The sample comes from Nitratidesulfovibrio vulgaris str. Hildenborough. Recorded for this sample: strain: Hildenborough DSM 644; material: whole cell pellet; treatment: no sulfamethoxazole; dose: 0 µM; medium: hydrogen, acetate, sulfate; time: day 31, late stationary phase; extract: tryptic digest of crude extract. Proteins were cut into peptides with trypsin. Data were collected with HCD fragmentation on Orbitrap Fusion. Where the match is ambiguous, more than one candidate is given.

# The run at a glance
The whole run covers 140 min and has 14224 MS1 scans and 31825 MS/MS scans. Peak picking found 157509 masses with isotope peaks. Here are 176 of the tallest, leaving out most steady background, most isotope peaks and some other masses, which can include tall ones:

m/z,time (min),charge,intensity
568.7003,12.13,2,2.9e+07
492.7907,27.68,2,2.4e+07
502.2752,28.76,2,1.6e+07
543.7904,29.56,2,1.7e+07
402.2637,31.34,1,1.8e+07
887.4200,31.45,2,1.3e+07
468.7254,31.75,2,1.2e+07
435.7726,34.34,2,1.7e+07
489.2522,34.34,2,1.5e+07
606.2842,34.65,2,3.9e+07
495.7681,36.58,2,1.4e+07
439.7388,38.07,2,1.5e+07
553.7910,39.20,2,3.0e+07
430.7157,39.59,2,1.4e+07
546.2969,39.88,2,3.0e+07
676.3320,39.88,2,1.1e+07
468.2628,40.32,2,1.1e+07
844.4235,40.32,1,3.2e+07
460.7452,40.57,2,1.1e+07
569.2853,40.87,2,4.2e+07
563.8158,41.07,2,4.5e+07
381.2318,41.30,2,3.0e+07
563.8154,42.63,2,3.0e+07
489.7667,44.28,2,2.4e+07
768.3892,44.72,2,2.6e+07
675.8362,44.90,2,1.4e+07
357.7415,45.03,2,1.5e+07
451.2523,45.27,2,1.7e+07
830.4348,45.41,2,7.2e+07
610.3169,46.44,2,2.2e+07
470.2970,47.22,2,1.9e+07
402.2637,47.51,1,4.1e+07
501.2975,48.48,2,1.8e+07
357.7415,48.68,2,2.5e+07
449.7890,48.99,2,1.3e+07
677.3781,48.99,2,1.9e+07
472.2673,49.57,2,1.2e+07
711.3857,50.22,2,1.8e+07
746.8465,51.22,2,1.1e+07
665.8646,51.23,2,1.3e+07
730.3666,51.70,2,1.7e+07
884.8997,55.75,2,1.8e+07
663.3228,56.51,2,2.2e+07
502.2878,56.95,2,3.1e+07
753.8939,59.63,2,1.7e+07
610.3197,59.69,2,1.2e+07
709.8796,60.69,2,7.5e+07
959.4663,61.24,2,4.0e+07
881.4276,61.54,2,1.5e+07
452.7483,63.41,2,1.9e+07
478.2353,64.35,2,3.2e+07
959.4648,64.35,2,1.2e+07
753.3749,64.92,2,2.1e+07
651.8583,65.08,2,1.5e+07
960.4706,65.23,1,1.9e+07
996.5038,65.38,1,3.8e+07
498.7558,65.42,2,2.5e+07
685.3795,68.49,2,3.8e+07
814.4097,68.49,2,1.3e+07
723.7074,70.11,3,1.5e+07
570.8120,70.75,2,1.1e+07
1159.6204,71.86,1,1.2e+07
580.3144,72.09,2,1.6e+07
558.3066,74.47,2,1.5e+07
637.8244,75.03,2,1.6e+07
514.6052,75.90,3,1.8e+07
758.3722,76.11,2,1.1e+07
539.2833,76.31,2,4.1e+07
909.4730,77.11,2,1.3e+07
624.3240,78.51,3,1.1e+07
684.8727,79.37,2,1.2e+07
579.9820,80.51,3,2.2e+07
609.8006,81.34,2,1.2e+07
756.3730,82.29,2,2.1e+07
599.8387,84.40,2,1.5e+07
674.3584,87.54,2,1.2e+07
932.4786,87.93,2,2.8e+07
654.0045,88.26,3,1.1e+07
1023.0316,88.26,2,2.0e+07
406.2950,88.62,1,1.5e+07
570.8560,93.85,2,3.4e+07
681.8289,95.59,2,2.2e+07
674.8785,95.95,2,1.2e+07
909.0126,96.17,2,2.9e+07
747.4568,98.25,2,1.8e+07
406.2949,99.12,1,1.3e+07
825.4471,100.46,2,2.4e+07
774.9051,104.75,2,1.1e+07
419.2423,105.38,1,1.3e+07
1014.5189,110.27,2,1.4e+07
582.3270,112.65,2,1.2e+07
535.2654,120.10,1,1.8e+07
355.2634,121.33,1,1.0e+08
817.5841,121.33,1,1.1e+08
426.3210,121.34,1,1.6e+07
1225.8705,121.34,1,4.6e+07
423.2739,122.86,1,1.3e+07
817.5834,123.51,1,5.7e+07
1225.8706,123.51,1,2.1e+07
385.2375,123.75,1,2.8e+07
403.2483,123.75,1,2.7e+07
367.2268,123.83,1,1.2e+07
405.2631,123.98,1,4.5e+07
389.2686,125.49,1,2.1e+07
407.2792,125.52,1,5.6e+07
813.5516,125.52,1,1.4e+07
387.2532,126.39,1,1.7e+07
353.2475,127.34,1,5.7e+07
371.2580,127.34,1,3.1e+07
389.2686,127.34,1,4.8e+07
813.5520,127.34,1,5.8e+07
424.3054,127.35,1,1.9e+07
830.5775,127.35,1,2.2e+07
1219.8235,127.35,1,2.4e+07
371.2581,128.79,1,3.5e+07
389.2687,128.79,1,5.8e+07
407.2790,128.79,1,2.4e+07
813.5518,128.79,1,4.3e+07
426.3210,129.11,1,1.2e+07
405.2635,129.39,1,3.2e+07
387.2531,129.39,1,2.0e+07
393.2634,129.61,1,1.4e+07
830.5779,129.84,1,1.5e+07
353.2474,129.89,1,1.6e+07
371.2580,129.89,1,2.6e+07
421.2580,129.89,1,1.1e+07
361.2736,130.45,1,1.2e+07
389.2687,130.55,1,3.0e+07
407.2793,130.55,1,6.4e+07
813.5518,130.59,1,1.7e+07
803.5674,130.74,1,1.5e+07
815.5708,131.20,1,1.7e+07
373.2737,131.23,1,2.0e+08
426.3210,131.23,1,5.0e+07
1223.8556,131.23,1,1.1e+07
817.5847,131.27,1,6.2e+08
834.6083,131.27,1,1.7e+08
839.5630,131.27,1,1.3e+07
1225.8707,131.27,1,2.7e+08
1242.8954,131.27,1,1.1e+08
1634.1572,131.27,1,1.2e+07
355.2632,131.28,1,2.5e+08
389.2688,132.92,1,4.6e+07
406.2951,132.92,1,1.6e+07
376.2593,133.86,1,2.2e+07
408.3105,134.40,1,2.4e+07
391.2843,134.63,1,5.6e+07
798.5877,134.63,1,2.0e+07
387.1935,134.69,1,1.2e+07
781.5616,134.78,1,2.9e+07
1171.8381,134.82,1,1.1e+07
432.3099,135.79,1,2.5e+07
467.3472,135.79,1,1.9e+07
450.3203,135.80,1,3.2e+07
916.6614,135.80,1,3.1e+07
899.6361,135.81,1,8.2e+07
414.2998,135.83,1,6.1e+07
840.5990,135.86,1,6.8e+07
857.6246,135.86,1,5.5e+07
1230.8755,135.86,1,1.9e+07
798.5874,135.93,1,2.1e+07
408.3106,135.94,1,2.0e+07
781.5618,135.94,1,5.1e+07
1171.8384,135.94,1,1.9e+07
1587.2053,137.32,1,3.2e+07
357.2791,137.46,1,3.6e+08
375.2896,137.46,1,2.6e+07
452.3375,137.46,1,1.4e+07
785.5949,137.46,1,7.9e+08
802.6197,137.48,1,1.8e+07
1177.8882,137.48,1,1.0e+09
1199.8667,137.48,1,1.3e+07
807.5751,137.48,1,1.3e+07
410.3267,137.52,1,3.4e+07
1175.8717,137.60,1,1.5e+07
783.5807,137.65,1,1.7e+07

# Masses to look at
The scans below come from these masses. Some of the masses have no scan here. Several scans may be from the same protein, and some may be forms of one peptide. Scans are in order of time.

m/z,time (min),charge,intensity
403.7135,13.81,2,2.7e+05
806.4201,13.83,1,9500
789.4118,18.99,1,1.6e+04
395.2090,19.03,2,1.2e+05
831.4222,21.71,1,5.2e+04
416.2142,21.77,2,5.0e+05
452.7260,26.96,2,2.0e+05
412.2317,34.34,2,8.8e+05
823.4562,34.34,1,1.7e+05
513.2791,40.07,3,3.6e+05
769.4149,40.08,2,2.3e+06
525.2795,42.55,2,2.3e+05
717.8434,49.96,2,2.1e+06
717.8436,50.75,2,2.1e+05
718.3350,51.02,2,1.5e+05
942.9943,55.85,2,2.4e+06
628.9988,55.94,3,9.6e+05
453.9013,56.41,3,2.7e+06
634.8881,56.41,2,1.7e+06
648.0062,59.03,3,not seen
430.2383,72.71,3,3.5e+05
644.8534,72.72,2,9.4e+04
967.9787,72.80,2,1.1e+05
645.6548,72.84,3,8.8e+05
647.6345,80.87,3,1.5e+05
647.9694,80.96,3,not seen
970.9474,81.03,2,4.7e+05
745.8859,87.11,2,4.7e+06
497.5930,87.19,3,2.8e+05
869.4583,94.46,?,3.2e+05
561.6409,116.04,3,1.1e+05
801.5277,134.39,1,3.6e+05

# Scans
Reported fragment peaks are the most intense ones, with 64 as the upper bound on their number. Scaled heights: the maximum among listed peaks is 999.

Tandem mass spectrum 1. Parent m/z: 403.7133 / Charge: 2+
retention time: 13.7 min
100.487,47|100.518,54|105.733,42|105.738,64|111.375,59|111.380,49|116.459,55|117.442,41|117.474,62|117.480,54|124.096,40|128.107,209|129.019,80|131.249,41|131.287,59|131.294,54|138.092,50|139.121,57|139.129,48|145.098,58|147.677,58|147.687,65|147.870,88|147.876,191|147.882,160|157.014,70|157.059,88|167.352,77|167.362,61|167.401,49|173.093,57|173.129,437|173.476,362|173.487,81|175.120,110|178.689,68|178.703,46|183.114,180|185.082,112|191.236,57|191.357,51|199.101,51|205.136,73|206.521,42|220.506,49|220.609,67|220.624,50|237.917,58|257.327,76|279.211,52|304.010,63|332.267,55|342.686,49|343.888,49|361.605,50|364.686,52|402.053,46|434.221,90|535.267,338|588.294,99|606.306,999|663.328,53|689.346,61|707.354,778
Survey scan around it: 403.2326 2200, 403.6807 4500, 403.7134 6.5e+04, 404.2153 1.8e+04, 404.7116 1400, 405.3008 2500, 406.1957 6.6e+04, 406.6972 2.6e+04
Fragment ions:
175.12 → y1 +R
434.22 → y3 +C[+57.0215]V
535.27 → y4 +T
606.31 → y5 +A
707.35 → y6 +T
588.29 → y5-H2O
689.35 → y6-H2O
183.11 → b2-H2O
173.13 → a2
145.10 → TA-CO internal
173.09 → TA internal
Shortlist: {"VTATC[+57.0215]VR": "95%"}

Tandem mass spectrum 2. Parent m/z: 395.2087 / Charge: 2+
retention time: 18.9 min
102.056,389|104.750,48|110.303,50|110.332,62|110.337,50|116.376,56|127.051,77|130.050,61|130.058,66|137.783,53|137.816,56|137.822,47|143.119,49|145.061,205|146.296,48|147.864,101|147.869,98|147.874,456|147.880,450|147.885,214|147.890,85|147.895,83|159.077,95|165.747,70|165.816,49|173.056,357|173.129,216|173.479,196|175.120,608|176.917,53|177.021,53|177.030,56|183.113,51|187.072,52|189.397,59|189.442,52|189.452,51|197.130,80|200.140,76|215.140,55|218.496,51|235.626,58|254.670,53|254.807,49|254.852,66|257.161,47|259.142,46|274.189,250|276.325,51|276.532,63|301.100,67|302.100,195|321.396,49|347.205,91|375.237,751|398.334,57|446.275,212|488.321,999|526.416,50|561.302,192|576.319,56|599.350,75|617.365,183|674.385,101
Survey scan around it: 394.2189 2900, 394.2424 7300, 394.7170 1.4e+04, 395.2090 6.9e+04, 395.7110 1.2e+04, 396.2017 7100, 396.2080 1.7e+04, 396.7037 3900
Fragment ions:
175.12 → y1 +R
274.19 → y2 +V
375.24 → y3 +T
488.32 → y4 +L
617.37 → y5 +E
674.39 → y6 +G
173.06 → b2 +DG
302.10 → b3 +E
257.16 → y2-NH3
599.35 → y5-H2O
145.06 → a2
159.08 → GE-CO internal
187.07 → GE internal
197.13 → LT-H2O internal
215.14 → LT internal
102.06 → Imm-E
Shortlist: {"DGELTVR": "99%"}

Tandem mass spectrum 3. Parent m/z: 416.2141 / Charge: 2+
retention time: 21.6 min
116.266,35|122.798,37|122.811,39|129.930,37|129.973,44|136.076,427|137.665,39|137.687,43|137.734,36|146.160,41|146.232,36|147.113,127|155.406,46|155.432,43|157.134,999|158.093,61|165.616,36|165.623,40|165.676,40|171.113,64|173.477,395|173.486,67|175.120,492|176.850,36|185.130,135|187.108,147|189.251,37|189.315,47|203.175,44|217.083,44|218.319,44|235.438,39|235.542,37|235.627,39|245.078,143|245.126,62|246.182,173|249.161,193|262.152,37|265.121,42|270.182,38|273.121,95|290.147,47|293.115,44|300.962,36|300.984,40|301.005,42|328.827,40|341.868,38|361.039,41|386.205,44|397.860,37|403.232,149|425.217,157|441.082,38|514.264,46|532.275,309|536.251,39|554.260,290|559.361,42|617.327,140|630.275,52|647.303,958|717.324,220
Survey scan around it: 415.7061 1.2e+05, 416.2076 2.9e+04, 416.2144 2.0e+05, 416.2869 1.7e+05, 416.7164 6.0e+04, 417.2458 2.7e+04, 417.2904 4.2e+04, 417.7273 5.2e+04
Fragment ions:
175.12 → y1 +R
290.15 → y2 +D
403.23 → y3 +L
532.28 → y4 +E
647.30 → y5 +D
185.13 → b2 +AI
158.09 → y1-NH3
273.12 → y2-NH3
386.21 → y3-NH3
514.26 → y4-H2O
630.28 → y5-NH3
157.13 → a2
217.08 → DE-CO internal
245.08 → DE internal
Shortlist: {"AIDELDR": "98%"}

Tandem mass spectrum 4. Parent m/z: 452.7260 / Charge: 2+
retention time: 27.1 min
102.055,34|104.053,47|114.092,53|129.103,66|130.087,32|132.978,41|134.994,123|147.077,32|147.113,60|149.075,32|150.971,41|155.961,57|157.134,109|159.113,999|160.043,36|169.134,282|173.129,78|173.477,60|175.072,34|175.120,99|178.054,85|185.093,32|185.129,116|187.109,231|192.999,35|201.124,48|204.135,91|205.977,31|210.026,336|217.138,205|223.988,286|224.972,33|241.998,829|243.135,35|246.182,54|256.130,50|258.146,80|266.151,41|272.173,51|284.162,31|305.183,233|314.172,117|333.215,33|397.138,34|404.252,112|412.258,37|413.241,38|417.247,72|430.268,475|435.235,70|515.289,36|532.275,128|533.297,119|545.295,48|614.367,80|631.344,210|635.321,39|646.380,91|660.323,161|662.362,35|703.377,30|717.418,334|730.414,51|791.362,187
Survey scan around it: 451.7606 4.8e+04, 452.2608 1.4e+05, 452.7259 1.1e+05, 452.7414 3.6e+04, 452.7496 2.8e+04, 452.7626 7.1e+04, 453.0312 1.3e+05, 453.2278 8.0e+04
Fragment ions:
147.11 → y1 +K
246.18 → y2 +V
333.22 → y3 +S
430.27 → y4 +P
545.30 → y5 +D
660.32 → y6 +D
791.36 → y7 +M
129.10 → y1-H2O
130.09 → y1-NH3
412.26 → y4-H2O
413.24 → y4-NH3
217.14 → a2
104.05 → Imm-M
Shortlist: {"IMDDPSVK": "99%"}
Looks chimeric with: SVALEVTGK (2+, m/z 452.26): b2 187.11, y2 204.14, b3 258.15, y3 305.18, y4 404.25, y5 533.30, y6 646.38, y7 717.42

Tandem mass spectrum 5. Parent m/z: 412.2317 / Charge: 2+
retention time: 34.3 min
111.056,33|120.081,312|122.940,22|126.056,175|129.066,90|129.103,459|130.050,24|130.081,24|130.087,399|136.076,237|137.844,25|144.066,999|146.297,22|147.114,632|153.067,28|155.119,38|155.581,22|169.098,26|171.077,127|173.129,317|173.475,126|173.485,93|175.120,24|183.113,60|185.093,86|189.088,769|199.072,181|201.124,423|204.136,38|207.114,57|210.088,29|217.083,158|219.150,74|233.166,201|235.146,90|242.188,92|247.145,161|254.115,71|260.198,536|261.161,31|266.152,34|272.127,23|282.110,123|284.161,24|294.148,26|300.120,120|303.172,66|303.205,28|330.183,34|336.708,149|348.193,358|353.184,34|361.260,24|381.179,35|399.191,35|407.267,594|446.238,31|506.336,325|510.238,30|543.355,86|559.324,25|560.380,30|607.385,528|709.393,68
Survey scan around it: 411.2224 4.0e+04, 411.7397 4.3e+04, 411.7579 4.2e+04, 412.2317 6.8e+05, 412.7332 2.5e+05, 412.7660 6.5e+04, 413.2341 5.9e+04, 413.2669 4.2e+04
Fragment ions:
147.11 → y1 +K
260.20 → y2 +L
407.27 → y3 +F
506.34 → y4 +V
607.39 → y5 +T
217.08 → b2 +DT
129.10 → y1-H2O
130.09 → y1-NH3
242.19 → y2-H2O
199.07 → b2-H2O
300.12 → b3-H2O
399.19 → b4-H2O
189.09 → a2
173.13 → TV-CO internal
183.11 → TV-H2O internal
201.12 → TV internal
219.15 → VF-CO internal
233.17 → FL-CO internal
247.15 → VF internal
261.16 → FL internal
330.18 → TVF-H2O internal
348.19 → TVF internal
120.08 → Imm-F
Shortlist: {"DTTVFLK": "99%"}

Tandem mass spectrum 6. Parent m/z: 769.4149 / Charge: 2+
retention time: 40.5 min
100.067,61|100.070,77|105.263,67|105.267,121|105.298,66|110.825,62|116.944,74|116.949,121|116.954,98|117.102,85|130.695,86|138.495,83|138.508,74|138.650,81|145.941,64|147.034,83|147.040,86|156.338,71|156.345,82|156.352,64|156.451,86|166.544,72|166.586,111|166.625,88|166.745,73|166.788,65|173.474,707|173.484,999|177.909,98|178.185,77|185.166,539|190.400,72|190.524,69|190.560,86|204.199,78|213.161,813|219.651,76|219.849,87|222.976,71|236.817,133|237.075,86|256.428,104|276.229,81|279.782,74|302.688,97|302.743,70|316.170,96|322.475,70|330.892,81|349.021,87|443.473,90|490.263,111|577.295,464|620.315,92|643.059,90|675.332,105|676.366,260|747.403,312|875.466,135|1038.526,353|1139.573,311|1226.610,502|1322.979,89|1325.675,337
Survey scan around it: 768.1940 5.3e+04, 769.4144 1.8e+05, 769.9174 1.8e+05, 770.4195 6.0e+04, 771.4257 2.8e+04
Fragment ions:
490.26 → y5
577.30 → y6 +S
676.37 → y7 +V
747.40 → y8 +A
875.47 → y9 +Q
1038.53 → y10 +Y
1139.57 → y11 +T
1226.61 → y12 +S
1325.68 → y13 +V
213.16 → b2 +VI
185.17 → a2
Shortlist: {"VIVSTYQAVSGTGQK": "99%"}

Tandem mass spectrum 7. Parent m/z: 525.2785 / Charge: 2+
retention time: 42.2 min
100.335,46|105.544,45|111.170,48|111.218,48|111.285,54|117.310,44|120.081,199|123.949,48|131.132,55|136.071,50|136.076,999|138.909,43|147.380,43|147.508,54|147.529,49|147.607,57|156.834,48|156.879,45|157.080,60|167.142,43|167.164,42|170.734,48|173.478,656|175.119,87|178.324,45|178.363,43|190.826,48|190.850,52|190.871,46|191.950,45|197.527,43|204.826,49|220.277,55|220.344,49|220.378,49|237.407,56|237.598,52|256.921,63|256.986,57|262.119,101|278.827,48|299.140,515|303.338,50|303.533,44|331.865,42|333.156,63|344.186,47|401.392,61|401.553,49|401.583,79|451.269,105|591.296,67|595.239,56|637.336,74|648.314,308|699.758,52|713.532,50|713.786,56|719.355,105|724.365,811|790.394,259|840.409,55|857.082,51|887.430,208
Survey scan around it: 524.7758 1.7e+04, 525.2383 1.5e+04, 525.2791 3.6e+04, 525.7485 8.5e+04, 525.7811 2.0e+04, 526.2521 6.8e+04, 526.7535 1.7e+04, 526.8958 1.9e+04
Fragment ions: none
Shortlist: none found

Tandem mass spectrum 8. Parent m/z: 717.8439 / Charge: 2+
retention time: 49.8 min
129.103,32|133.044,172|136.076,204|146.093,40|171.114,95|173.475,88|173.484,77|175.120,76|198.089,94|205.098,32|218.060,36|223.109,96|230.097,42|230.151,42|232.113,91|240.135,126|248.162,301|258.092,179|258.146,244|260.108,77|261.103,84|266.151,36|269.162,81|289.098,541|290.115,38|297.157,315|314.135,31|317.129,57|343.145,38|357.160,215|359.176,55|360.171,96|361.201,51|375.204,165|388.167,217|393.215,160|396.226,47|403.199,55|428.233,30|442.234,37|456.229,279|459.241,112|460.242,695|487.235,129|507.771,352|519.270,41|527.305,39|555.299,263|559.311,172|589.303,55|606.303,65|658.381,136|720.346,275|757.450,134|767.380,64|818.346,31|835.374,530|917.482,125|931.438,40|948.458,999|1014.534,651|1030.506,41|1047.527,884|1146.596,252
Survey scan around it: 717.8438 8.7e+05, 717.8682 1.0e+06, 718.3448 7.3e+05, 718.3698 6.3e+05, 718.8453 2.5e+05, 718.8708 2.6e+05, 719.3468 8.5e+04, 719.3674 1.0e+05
Fragment ions:
175.12 → y1 +R
361.20 → y2 +W
519.27 → y4 +SA
606.30 → y5 +S
720.35 → y6 +N
835.37 → y7 +D
948.46 → y8 +I
1047.53 → y9 +V
1146.60 → y10 +V
289.10 → b3 +AGC[+57.0215]
388.17 → b4 +V
487.24 → b5 +V
818.35 → y7-NH3
931.44 → y8-NH3
1030.51 → y9-NH3
261.10 → a3
360.17 → a4
459.24 → a5
317.13 → GC[+57.0215]V internal
359.18 → C[+57.0215]VV internal
442.23 → VIDN internal
133.04 → Imm-C(cam)
Shortlist: {"AGC[+57.0215]VVIDNSSAWR": "99%"}
Looks chimeric with: LGSYPC[+57.0215]VVVPDTK (2+, m/z 717.87): b2 171.11, y2 248.16, b3 258.15, y4 460.24, y5 559.31, y6 658.38, y7 757.45, y8 917.48, y9 1014.53

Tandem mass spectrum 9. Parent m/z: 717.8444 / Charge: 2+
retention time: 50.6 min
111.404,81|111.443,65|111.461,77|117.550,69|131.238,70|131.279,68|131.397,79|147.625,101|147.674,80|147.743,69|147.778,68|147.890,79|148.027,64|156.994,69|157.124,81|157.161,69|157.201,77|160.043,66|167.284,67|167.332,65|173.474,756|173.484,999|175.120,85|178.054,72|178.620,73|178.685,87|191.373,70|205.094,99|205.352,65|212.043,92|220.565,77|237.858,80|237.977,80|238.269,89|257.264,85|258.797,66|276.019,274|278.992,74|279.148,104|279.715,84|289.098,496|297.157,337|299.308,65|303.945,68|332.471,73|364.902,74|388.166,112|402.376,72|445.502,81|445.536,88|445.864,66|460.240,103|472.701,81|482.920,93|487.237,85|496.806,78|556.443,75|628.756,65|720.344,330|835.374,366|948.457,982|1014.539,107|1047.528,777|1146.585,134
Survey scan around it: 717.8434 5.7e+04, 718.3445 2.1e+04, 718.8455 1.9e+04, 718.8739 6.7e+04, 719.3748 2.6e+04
The same precursor as scan 8. Recurring here: that scan's b4, b5, y1, y6, y7, y8, y9 and y10.
Fragment ions:
175.12 → y1 +R
720.34 → y6
835.37 → y7 +D
948.46 → y8 +I
1047.53 → y9 +V
1146.59 → y10 +V
289.10 → b3 +AGC[+57.0215]
388.17 → b4 +V
487.24 → b5 +V
Shortlist: {"AGC[+57.0215]VVIDNSSAWR": "99%"}

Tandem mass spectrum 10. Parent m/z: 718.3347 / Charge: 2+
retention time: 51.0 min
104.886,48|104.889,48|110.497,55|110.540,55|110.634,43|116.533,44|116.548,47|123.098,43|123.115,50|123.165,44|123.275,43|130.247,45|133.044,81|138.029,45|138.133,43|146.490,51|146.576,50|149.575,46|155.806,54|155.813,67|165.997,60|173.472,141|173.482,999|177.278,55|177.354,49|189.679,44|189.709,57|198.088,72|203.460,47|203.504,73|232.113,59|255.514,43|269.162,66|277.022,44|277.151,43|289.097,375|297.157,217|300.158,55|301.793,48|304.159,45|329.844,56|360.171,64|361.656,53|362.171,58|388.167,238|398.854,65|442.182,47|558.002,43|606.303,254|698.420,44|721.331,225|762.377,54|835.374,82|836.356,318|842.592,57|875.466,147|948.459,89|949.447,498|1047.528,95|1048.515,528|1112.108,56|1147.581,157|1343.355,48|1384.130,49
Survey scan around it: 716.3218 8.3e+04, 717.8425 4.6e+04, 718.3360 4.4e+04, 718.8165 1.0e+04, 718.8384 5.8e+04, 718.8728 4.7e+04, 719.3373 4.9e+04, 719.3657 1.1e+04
Relative to scan 9, the neutral mass is about 0.98 Da heavier. Recurring here: scan 9's b3 and b4. Moved by the same mass: that scan's y6 to 721.33, y7 to 836.36, y8 to 949.45, y9 to 1048.52, y10 to 1147.58.
Fragment ions:
606.30 → y5
721.33 → y6 +N[+0.9840]
836.36 → y7 +D
949.45 → y8 +I
1048.52 → y9 +V
1147.58 → y10 +V
289.10 → b3 +AGC[+57.0215]
388.17 → b4 +V
360.17 → a4
133.04 → Imm-C(cam)
Shortlist: {"AGC[+57.0215]VVIDN[+0.9840]SSAWR": "99%"}

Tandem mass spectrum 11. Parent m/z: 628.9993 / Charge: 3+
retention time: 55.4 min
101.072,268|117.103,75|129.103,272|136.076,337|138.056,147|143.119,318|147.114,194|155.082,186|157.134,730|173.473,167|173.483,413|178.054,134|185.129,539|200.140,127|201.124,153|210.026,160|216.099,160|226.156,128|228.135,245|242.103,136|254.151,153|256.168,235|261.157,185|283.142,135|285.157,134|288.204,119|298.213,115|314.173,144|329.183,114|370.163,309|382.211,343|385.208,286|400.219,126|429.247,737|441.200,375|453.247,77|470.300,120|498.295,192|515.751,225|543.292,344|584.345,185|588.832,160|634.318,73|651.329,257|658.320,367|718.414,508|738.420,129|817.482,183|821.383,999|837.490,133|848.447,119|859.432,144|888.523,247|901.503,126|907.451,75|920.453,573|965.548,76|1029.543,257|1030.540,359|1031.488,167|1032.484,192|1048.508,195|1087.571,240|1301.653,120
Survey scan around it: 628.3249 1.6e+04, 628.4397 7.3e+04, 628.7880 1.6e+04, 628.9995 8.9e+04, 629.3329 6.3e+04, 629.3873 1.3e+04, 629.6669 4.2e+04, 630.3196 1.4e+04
Fragment ions:
147.11 → y1 +K
429.25 → y4 +PGQ
543.29 → y5 +N
658.32 → y6 +D
821.38 → y7 +Y
920.45 → y8 +V
1048.51 → y9 +Q
1301.65 → y12 +PGV
651.33 → y12++
185.13 → b2 +AI
298.21 → b3 +L
584.35 → b6 +SQA
738.42 → b8 +PG
837.49 → b9 +V
965.55 → b10 +Q
129.10 → y1-H2O
1031.49 → y9-NH3
515.75 → y9-H2O++
157.13 → a2
155.08 → PG internal
200.14 → VQ-CO internal
201.12 → LS internal
216.10 → SQ internal
228.14 → VQ internal
254.15 → PGV internal
283.14 → PGQ internal
285.16 → GVQ internal
329.18 → LSQ internal
382.21 → PGVQ internal
400.22 → LSQA internal
101.07 → Imm-Q
136.08 → Imm-Y
1032.48 → y9-NH3 isotope
Shortlist: {"AILSQAPGVQVYDNPGQK": "99%"}

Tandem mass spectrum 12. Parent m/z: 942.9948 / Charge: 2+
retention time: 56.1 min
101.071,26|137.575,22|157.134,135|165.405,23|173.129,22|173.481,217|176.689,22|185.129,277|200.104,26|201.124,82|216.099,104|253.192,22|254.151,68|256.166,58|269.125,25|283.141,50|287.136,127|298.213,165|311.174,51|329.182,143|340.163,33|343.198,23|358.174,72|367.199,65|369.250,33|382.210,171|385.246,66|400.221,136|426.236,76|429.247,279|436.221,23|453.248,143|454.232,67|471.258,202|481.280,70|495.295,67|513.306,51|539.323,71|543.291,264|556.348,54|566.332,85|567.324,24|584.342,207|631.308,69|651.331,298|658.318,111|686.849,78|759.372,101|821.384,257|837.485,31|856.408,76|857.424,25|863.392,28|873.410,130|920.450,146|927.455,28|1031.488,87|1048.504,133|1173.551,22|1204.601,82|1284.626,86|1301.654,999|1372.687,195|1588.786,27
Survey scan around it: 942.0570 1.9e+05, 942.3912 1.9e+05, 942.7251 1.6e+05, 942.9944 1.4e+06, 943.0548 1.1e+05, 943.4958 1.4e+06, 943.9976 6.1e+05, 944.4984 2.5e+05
The same neutral mass as scan 11, at another charge. Shared peaks include scan 11's y4, y5, y6, y7, y8, y9, y12 and y12++.
Fragment ions:
429.25 → y4
543.29 → y5 +N
658.32 → y6 +D
821.38 → y7 +Y
920.45 → y8 +V
1048.50 → y9 +Q
1204.60 → y11 +GV
1301.65 → y12 +P
651.33 → y12++
1372.69 → y13 +A
686.85 → y13++
185.13 → b2 +AI
298.21 → b3 +L
385.25 → b4 +S
513.31 → b5 +Q
584.34 → b6 +A
837.49 → b9 +PGV
1031.49 → y9-NH3
1284.63 → y12-NH3
495.30 → b5-H2O
566.33 → b6-H2O
157.13 → a2
556.35 → a6
173.13 → LS-CO internal
200.10 → QA internal
201.12 → LS internal
216.10 → SQ internal
254.15 → PGV internal
269.13 → NPG internal
283.14 → PGQ internal
287.14 → SQA internal
311.17 → LSQ-H2O internal
329.18 → LSQ internal
382.21 → PGVQ internal
400.22 → LSQA internal
481.28 → PGVQV internal
101.07 → Imm-Q
Shortlist: {"AILSQAPGVQVYDNPGQK": "99%"}

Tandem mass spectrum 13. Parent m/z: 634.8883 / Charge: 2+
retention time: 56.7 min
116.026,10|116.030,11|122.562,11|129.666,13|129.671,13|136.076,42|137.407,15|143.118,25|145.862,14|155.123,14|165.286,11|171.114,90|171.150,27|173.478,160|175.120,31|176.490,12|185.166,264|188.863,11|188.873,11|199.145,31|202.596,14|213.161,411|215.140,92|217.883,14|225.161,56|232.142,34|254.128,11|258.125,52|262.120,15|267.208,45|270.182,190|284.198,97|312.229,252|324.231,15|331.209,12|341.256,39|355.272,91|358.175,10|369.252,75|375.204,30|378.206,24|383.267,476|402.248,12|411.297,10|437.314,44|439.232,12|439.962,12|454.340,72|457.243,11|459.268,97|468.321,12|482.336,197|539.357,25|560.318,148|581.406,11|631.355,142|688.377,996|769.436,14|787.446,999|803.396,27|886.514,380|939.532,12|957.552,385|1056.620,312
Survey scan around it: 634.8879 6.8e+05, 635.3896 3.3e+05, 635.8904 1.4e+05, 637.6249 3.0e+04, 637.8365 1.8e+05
Fragment ions:
175.12 → y1 +R
232.14 → y2 +G
331.21 → y3 +V
402.25 → y4 +A
459.27 → y5 +G
560.32 → y6 +T
631.36 → y7 +A
688.38 → y8 +G
787.45 → y9 +V
886.51 → y10 +V
957.55 → y11 +A
1056.62 → y12 +V
213.16 → b2 +LV
312.23 → b3 +V
383.27 → b4 +A
482.34 → b5 +V
581.41 → b6 +V
769.44 → y9-H2O
185.17 → a2
355.27 → a4
454.34 → a5
143.12 → VA-CO internal
171.11 → VA internal
171.15 → VV-CO internal
199.15 → VV internal
270.18 → VVA internal
369.25 → VVAV internal
Shortlist: {"LVVAVVGATGAVGR": "99%"}

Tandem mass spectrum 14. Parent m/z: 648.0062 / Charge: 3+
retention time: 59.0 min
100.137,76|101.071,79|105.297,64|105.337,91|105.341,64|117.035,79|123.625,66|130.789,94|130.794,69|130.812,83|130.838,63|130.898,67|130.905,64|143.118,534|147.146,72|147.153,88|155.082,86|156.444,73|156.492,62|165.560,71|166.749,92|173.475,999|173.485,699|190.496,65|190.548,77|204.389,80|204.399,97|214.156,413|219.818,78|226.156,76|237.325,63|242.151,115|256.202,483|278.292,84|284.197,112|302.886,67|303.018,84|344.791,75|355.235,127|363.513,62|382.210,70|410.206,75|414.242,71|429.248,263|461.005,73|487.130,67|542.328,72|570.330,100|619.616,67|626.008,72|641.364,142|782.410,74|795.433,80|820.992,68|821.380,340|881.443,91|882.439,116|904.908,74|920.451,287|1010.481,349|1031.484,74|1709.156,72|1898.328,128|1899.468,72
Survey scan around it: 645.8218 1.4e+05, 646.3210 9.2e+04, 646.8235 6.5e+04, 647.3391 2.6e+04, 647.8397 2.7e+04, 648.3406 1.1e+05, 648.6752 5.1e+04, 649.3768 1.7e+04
Fragment ions:
429.25 → y4
821.38 → y7 +YDN
920.45 → y8 +V
242.15 → b2 +[+57.0215]-AI
355.24 → b3 +L
570.33 → b5 +SQ
641.36 → b6 +A
795.43 → b8 +PG
1031.48 → y9-NH3
101.07 → a1
214.16 → a2
542.33 → a5
382.21 → PGVQ internal
Shortlist: {"[+57.0215]-AILSQAPGVQVYDNPGQK": "40%"}

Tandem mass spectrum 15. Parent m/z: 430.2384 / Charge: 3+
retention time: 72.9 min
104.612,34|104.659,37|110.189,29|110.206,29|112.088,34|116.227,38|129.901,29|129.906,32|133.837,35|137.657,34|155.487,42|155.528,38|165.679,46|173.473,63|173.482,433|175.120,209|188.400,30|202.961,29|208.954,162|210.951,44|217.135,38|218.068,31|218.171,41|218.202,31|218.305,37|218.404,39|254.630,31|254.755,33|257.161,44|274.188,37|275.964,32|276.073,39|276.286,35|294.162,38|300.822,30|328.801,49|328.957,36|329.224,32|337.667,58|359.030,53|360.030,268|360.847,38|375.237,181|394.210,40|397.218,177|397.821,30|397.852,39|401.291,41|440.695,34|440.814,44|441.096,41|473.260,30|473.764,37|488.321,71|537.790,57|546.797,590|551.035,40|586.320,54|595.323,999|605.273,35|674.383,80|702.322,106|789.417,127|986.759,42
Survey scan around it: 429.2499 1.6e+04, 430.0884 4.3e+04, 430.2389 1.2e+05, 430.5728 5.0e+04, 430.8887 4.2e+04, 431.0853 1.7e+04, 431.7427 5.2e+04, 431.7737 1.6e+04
Compared with scan 2, the neutral mass is about 499.29 Da heavier. The peaks in common include scan 2's y1, y2, y3, y4 and y6.
Fragment ions:
175.12 → y1 +R
274.19 → y2 +V
375.24 → y3 +T
488.32 → y4 +L
674.38 → y6 +GE
789.42 → y7 +D
473.26 → y8++ +R
546.80 → y9++ +F
595.32 → y10++ +P
397.22 → y10+++
257.16 → y2-NH3
537.79 → y9-H2O++
586.32 → y10-H2O++
702.32 → PFRDGE internal
112.09 → Imm-R-NH3
Shortlist: {"VPFRDGELTVR": "99%"}

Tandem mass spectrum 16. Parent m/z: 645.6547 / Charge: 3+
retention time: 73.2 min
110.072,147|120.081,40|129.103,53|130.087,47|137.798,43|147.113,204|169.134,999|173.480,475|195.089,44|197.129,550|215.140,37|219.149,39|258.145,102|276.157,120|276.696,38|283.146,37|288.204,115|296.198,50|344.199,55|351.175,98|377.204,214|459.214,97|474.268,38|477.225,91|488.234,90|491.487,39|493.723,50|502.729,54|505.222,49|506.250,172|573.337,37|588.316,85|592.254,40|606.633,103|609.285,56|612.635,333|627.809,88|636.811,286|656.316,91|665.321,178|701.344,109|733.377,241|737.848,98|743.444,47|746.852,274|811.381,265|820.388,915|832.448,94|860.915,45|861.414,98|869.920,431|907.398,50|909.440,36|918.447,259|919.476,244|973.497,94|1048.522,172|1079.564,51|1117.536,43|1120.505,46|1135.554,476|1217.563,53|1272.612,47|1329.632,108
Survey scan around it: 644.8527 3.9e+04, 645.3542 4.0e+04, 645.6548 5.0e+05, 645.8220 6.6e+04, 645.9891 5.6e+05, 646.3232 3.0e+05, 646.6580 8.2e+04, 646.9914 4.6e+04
Fragment ions:
147.11 → y1 +K
276.16 → y2 +E
377.20 → y3 +T
506.25 → y4 +E
733.38 → y6 +NI
832.45 → y7 +V
919.48 → y8 +S
1048.52 → y9 +E
1135.55 → y10 +S
1272.61 → y11 +H
636.81 → y11++
1329.63 → y12 +G
665.32 → y12++
746.85 → y13++ +Y
820.39 → y14++ +F
869.92 → y15++ +V
918.45 → y16++ +P
612.64 → y16+++
197.13 → b2 +VP
296.20 → b3 +V
129.10 → y1-H2O
130.09 → y1-NH3
258.15 → y2-H2O
488.23 → y4-H2O
1117.54 → y10-H2O
627.81 → y11-H2O++
656.32 → y12-H2O++
737.85 → y13-H2O++
811.38 → y14-H2O++
860.92 → y15-H2O++
861.41 → y15-NH3++
909.44 → y16-H2O++
588.32 → b5-H2O
169.13 → a2
195.09 → GH internal
344.20 → PVF internal
505.22 → FYGH internal
701.34 → PVFYGH internal
110.07 → Imm-H
120.08 → Imm-F
Shortlist: {"VPVFYGHSESVNIETEK": "99%"}

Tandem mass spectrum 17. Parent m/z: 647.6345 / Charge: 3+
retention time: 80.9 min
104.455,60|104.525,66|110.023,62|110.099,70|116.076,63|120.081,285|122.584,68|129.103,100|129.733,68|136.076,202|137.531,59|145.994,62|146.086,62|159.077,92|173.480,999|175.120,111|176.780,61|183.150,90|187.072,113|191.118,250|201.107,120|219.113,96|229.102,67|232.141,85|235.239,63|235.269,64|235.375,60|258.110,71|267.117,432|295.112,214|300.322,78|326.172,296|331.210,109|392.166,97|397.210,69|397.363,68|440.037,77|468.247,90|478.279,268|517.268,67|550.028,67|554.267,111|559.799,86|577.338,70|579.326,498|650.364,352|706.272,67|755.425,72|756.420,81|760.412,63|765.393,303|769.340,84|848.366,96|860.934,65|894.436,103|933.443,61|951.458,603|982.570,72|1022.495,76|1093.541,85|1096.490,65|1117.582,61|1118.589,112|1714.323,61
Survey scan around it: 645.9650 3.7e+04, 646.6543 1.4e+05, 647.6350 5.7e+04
Fragment ions:
175.12 → y1 +R
232.14 → y2 +G
331.21 → y3 +V
478.28 → y4 +F
579.33 → y5 +T
650.36 → y6 +A
765.39 → y7 +D
894.44 → y8 +E
951.46 → y9 +G
1022.50 → y10 +A
1093.54 → y11 +A
295.11 → b2 +MY
392.17 → b3 +P
848.37 → b7
933.44 → y9-H2O
267.12 → a2
159.08 → DA-CO internal
187.07 → DA internal
201.11 → PM-CO internal
229.10 → PM internal
258.11 → DAA internal
326.17 → PID internal
397.21 → PIDA internal
468.25 → PIDAA internal
554.27 → PMPID internal
120.08 → Imm-F
136.08 → Imm-Y
Shortlist: {"MYPMPIDAAGEDATFVGR": "99%"}

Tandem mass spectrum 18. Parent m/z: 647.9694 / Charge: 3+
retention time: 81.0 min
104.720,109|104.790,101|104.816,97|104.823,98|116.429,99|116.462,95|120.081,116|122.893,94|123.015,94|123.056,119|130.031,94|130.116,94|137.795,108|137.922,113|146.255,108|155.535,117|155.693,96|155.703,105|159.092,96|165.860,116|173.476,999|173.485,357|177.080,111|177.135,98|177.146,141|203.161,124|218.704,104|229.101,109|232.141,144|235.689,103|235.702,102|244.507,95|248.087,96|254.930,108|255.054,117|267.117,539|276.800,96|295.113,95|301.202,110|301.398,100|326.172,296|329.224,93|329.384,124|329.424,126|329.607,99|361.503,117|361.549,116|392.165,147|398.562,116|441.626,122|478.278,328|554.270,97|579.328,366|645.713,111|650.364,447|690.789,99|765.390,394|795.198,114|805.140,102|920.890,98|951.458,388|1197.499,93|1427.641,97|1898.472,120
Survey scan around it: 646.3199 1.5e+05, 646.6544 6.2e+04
Fragment ions:
232.14 → y2 +GR
478.28 → y4 +FV
579.33 → y5 +T
650.36 → y6 +A
765.39 → y7 +D
951.46 → y9 +GE
295.11 → b2 +MY
392.17 → b3 +P
267.12 → a2
326.17 → PID internal
554.27 → PMPID internal
120.08 → Imm-F
Shortlist: {"MYPMPIDAAGEDATFVGR selected as M+1": "90%"}

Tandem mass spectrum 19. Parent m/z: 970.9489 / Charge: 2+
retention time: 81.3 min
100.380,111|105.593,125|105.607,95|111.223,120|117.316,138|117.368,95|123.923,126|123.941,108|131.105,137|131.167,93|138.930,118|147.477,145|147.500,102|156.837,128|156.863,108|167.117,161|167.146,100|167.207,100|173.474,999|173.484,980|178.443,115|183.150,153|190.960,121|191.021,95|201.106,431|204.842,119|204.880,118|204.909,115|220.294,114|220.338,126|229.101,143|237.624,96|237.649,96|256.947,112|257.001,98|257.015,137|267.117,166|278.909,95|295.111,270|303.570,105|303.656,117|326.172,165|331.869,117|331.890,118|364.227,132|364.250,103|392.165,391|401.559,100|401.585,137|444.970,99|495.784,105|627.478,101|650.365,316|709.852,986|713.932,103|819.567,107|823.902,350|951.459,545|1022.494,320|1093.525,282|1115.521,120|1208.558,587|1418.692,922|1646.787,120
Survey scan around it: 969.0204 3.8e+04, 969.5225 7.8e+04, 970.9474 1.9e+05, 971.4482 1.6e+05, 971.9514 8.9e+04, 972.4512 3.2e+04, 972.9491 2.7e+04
Same neutral mass as scan 17, at another charge and at about the same time. Shared peaks include scan 17's b2, b3, y6, y9, y10 and y11.
Fragment ions:
650.37 → y6
951.46 → y9 +GED
1022.49 → y10 +A
1093.53 → y11 +A
1208.56 → y12 +D
1418.69 → y14 +PI
709.85 → y14++
1646.79 → y16 +PM
823.90 → y16++
295.11 → b2 +MY
392.17 → b3 +P
267.12 → a2
326.17 → PID internal
Shortlist: {"MYPMPIDAAGEDATFVGR": "90%"}

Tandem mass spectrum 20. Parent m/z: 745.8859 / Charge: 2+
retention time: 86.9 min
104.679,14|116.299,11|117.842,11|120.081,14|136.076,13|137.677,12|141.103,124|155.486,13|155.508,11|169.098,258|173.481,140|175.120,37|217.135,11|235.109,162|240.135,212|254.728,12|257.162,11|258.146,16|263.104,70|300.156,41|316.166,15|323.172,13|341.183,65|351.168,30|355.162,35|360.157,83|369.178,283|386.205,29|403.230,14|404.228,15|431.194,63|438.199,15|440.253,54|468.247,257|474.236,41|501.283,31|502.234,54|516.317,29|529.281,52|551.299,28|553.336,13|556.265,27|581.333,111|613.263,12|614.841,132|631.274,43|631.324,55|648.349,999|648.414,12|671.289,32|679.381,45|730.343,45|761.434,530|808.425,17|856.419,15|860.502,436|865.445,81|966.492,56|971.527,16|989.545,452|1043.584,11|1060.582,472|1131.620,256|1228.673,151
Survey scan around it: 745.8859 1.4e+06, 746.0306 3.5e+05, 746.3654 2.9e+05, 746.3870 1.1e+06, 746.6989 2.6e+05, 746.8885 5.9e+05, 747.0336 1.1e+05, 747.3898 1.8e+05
Fragment ions:
175.12 → y1 +R
404.23 → y4 +ASA
551.30 → y5 +F
648.35 → y6 +P
761.43 → y7 +I
860.50 → y8 +V
989.55 → y9 +E
1060.58 → y10 +A
1131.62 → y11 +A
1228.67 → y12 +P
614.84 → y12++
263.10 → b2 +DF
360.16 → b3 +P
431.19 → b4 +A
502.23 → b5 +A
631.27 → b6 +E
730.34 → b7 +V
316.17 → y3-NH3
631.32 → y6-NH3
971.53 → y9-H2O
613.26 → b6-H2O
235.11 → a2
474.24 → a5
141.10 → PA-CO internal
169.10 → PA internal
240.14 → PAA internal
300.16 → AEV internal
369.18 → PAAE internal
468.25 → PAAEV internal
581.33 → PAAEVI internal
120.08 → Imm-F
Shortlist: {"DFPAAEVIPFASAR": "99%"}
Looks chimeric with: VGAGPFPTELDDATGEYLQQK (3+, m/z 746.03): y3 403.23, y4 516.32, b6 529.28, y5 679.38, y6 808.43, b9 856.42, y7 865.45, y8 966.49

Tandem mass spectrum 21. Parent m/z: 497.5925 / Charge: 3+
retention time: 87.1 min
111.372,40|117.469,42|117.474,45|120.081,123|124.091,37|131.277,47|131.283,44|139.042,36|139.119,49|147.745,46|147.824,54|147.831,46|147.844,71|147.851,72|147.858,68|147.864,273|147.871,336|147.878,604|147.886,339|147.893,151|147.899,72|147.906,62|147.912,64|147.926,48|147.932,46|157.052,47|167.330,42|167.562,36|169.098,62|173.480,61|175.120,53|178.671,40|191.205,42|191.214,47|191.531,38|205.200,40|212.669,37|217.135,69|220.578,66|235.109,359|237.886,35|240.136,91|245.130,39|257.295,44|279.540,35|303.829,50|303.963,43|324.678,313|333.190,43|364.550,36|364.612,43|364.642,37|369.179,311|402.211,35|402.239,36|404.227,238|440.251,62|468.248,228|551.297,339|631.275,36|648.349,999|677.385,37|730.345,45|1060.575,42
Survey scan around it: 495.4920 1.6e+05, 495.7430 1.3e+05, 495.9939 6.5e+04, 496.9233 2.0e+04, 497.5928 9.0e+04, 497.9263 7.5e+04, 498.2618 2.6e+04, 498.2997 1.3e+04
Same neutral mass as scan 20, in a different charge state and at about the same time. The peaks in common include scan 20's b6, b7, y1, y4, y5, y6 and y10.
Fragment ions:
175.12 → y1 +R
333.19 → y3 +SA
404.23 → y4 +A
551.30 → y5 +F
648.35 → y6 +P
324.68 → y6++
1060.58 → y10
631.28 → b6
730.35 → b7 +V
235.11 → a2
240.14 → PAA internal
369.18 → PAAE internal
468.25 → PAAEV internal
120.08 → Imm-F
Shortlist: {"DFPAAEVIPFASAR": "99%"}

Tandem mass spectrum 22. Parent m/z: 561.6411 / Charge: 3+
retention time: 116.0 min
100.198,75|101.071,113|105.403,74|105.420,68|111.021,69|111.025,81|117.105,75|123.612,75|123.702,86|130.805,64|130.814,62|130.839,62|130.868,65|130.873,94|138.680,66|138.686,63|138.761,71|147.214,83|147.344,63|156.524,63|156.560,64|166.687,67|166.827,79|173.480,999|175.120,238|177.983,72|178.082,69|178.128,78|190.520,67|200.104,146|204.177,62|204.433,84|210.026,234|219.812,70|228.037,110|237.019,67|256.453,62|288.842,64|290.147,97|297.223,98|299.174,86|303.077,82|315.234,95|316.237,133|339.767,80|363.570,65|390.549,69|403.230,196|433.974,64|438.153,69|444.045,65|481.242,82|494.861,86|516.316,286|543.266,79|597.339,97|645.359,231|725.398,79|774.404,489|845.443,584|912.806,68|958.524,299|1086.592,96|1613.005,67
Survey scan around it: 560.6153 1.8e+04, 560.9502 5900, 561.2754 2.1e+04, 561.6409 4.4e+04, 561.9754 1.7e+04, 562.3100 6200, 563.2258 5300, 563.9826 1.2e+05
Fragment ions:
175.12 → y1 +R
290.15 → y2 +D
403.23 → y3 +I
516.32 → y4 +L
645.36 → y5 +E
774.40 → y6 +E
845.44 → y7 +A
958.52 → y8 +I
1086.59 → y9 +Q
200.10 → b3 +GAA
597.34 → b7
725.40 → b8 +Q
481.24 → b6-NH3
101.07 → a2
299.17 → ALN internal
Shortlist: {"GAALNAVQIAEELIDR": "99%"}

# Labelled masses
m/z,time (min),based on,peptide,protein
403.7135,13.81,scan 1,VTATC[+57.0215]VR,asd
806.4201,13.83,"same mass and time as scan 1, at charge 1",VTATC[+57.0215]VR,asd
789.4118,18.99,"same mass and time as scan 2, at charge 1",DGELTVR,asd
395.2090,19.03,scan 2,DGELTVR,asd
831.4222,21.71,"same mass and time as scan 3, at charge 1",AIDELDR,asd
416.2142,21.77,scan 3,AIDELDR,asd
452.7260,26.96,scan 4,IMDDPSVK,asd
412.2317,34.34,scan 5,DTTVFLK,asd
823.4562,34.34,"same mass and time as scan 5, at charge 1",DTTVFLK,asd
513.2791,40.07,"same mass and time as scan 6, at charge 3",VIVSTYQAVSGTGQK,asd
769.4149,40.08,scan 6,VIVSTYQAVSGTGQK,asd
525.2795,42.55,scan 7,unknown,-
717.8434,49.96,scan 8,AGC[+57.0215]VVIDNSSAWR,asd
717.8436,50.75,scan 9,AGC[+57.0215]VVIDNSSAWR,asd
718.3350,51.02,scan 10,AGC[+57.0215]VVIDN[+0.9840]SSAWR,asd
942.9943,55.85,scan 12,AILSQAPGVQVYDNPGQK,asd
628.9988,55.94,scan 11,AILSQAPGVQVYDNPGQK,asd
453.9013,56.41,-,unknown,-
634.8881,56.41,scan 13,LVVAVVGATGAVGR,asd
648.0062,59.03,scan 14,[+57.0215]-AILSQAPGVQVYDNPGQK (only a guess),"asd, if the peptide is right"
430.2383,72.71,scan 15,VPFRDGELTVR,asd
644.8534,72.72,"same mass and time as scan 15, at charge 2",VPFRDGELTVR,asd
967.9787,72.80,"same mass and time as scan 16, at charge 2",VPVFYGHSESVNIETEK,asd
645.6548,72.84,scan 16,VPVFYGHSESVNIETEK,asd
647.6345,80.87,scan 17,MYPMPIDAAGEDATFVGR,asd
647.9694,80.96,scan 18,MYPMPIDAAGEDATFVGR selected as M+1,asd
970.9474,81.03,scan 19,MYPMPIDAAGEDATFVGR,asd
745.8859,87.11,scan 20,DFPAAEVIPFASAR,asd
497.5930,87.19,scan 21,DFPAAEVIPFASAR,asd
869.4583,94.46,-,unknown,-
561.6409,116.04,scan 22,GAALNAVQIAEELIDR,asd
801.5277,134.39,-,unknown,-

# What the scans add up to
- Scans 1, 2, 3, 4, 5, 6, 8, 9, 10, 11, 12, 13, 15, 16, 17, 18, 19, 20, 21 and 22: 14 peptides of Aspartate-semialdehyde dehydrogenase (asd, Q726Q8). These scans cover residues 6-19, 29-42, 48-58, 90-102, 152-173, 223-254, 263-298, 321-336 and 343-349 of its 349 residues. Scan 14 may belong here too.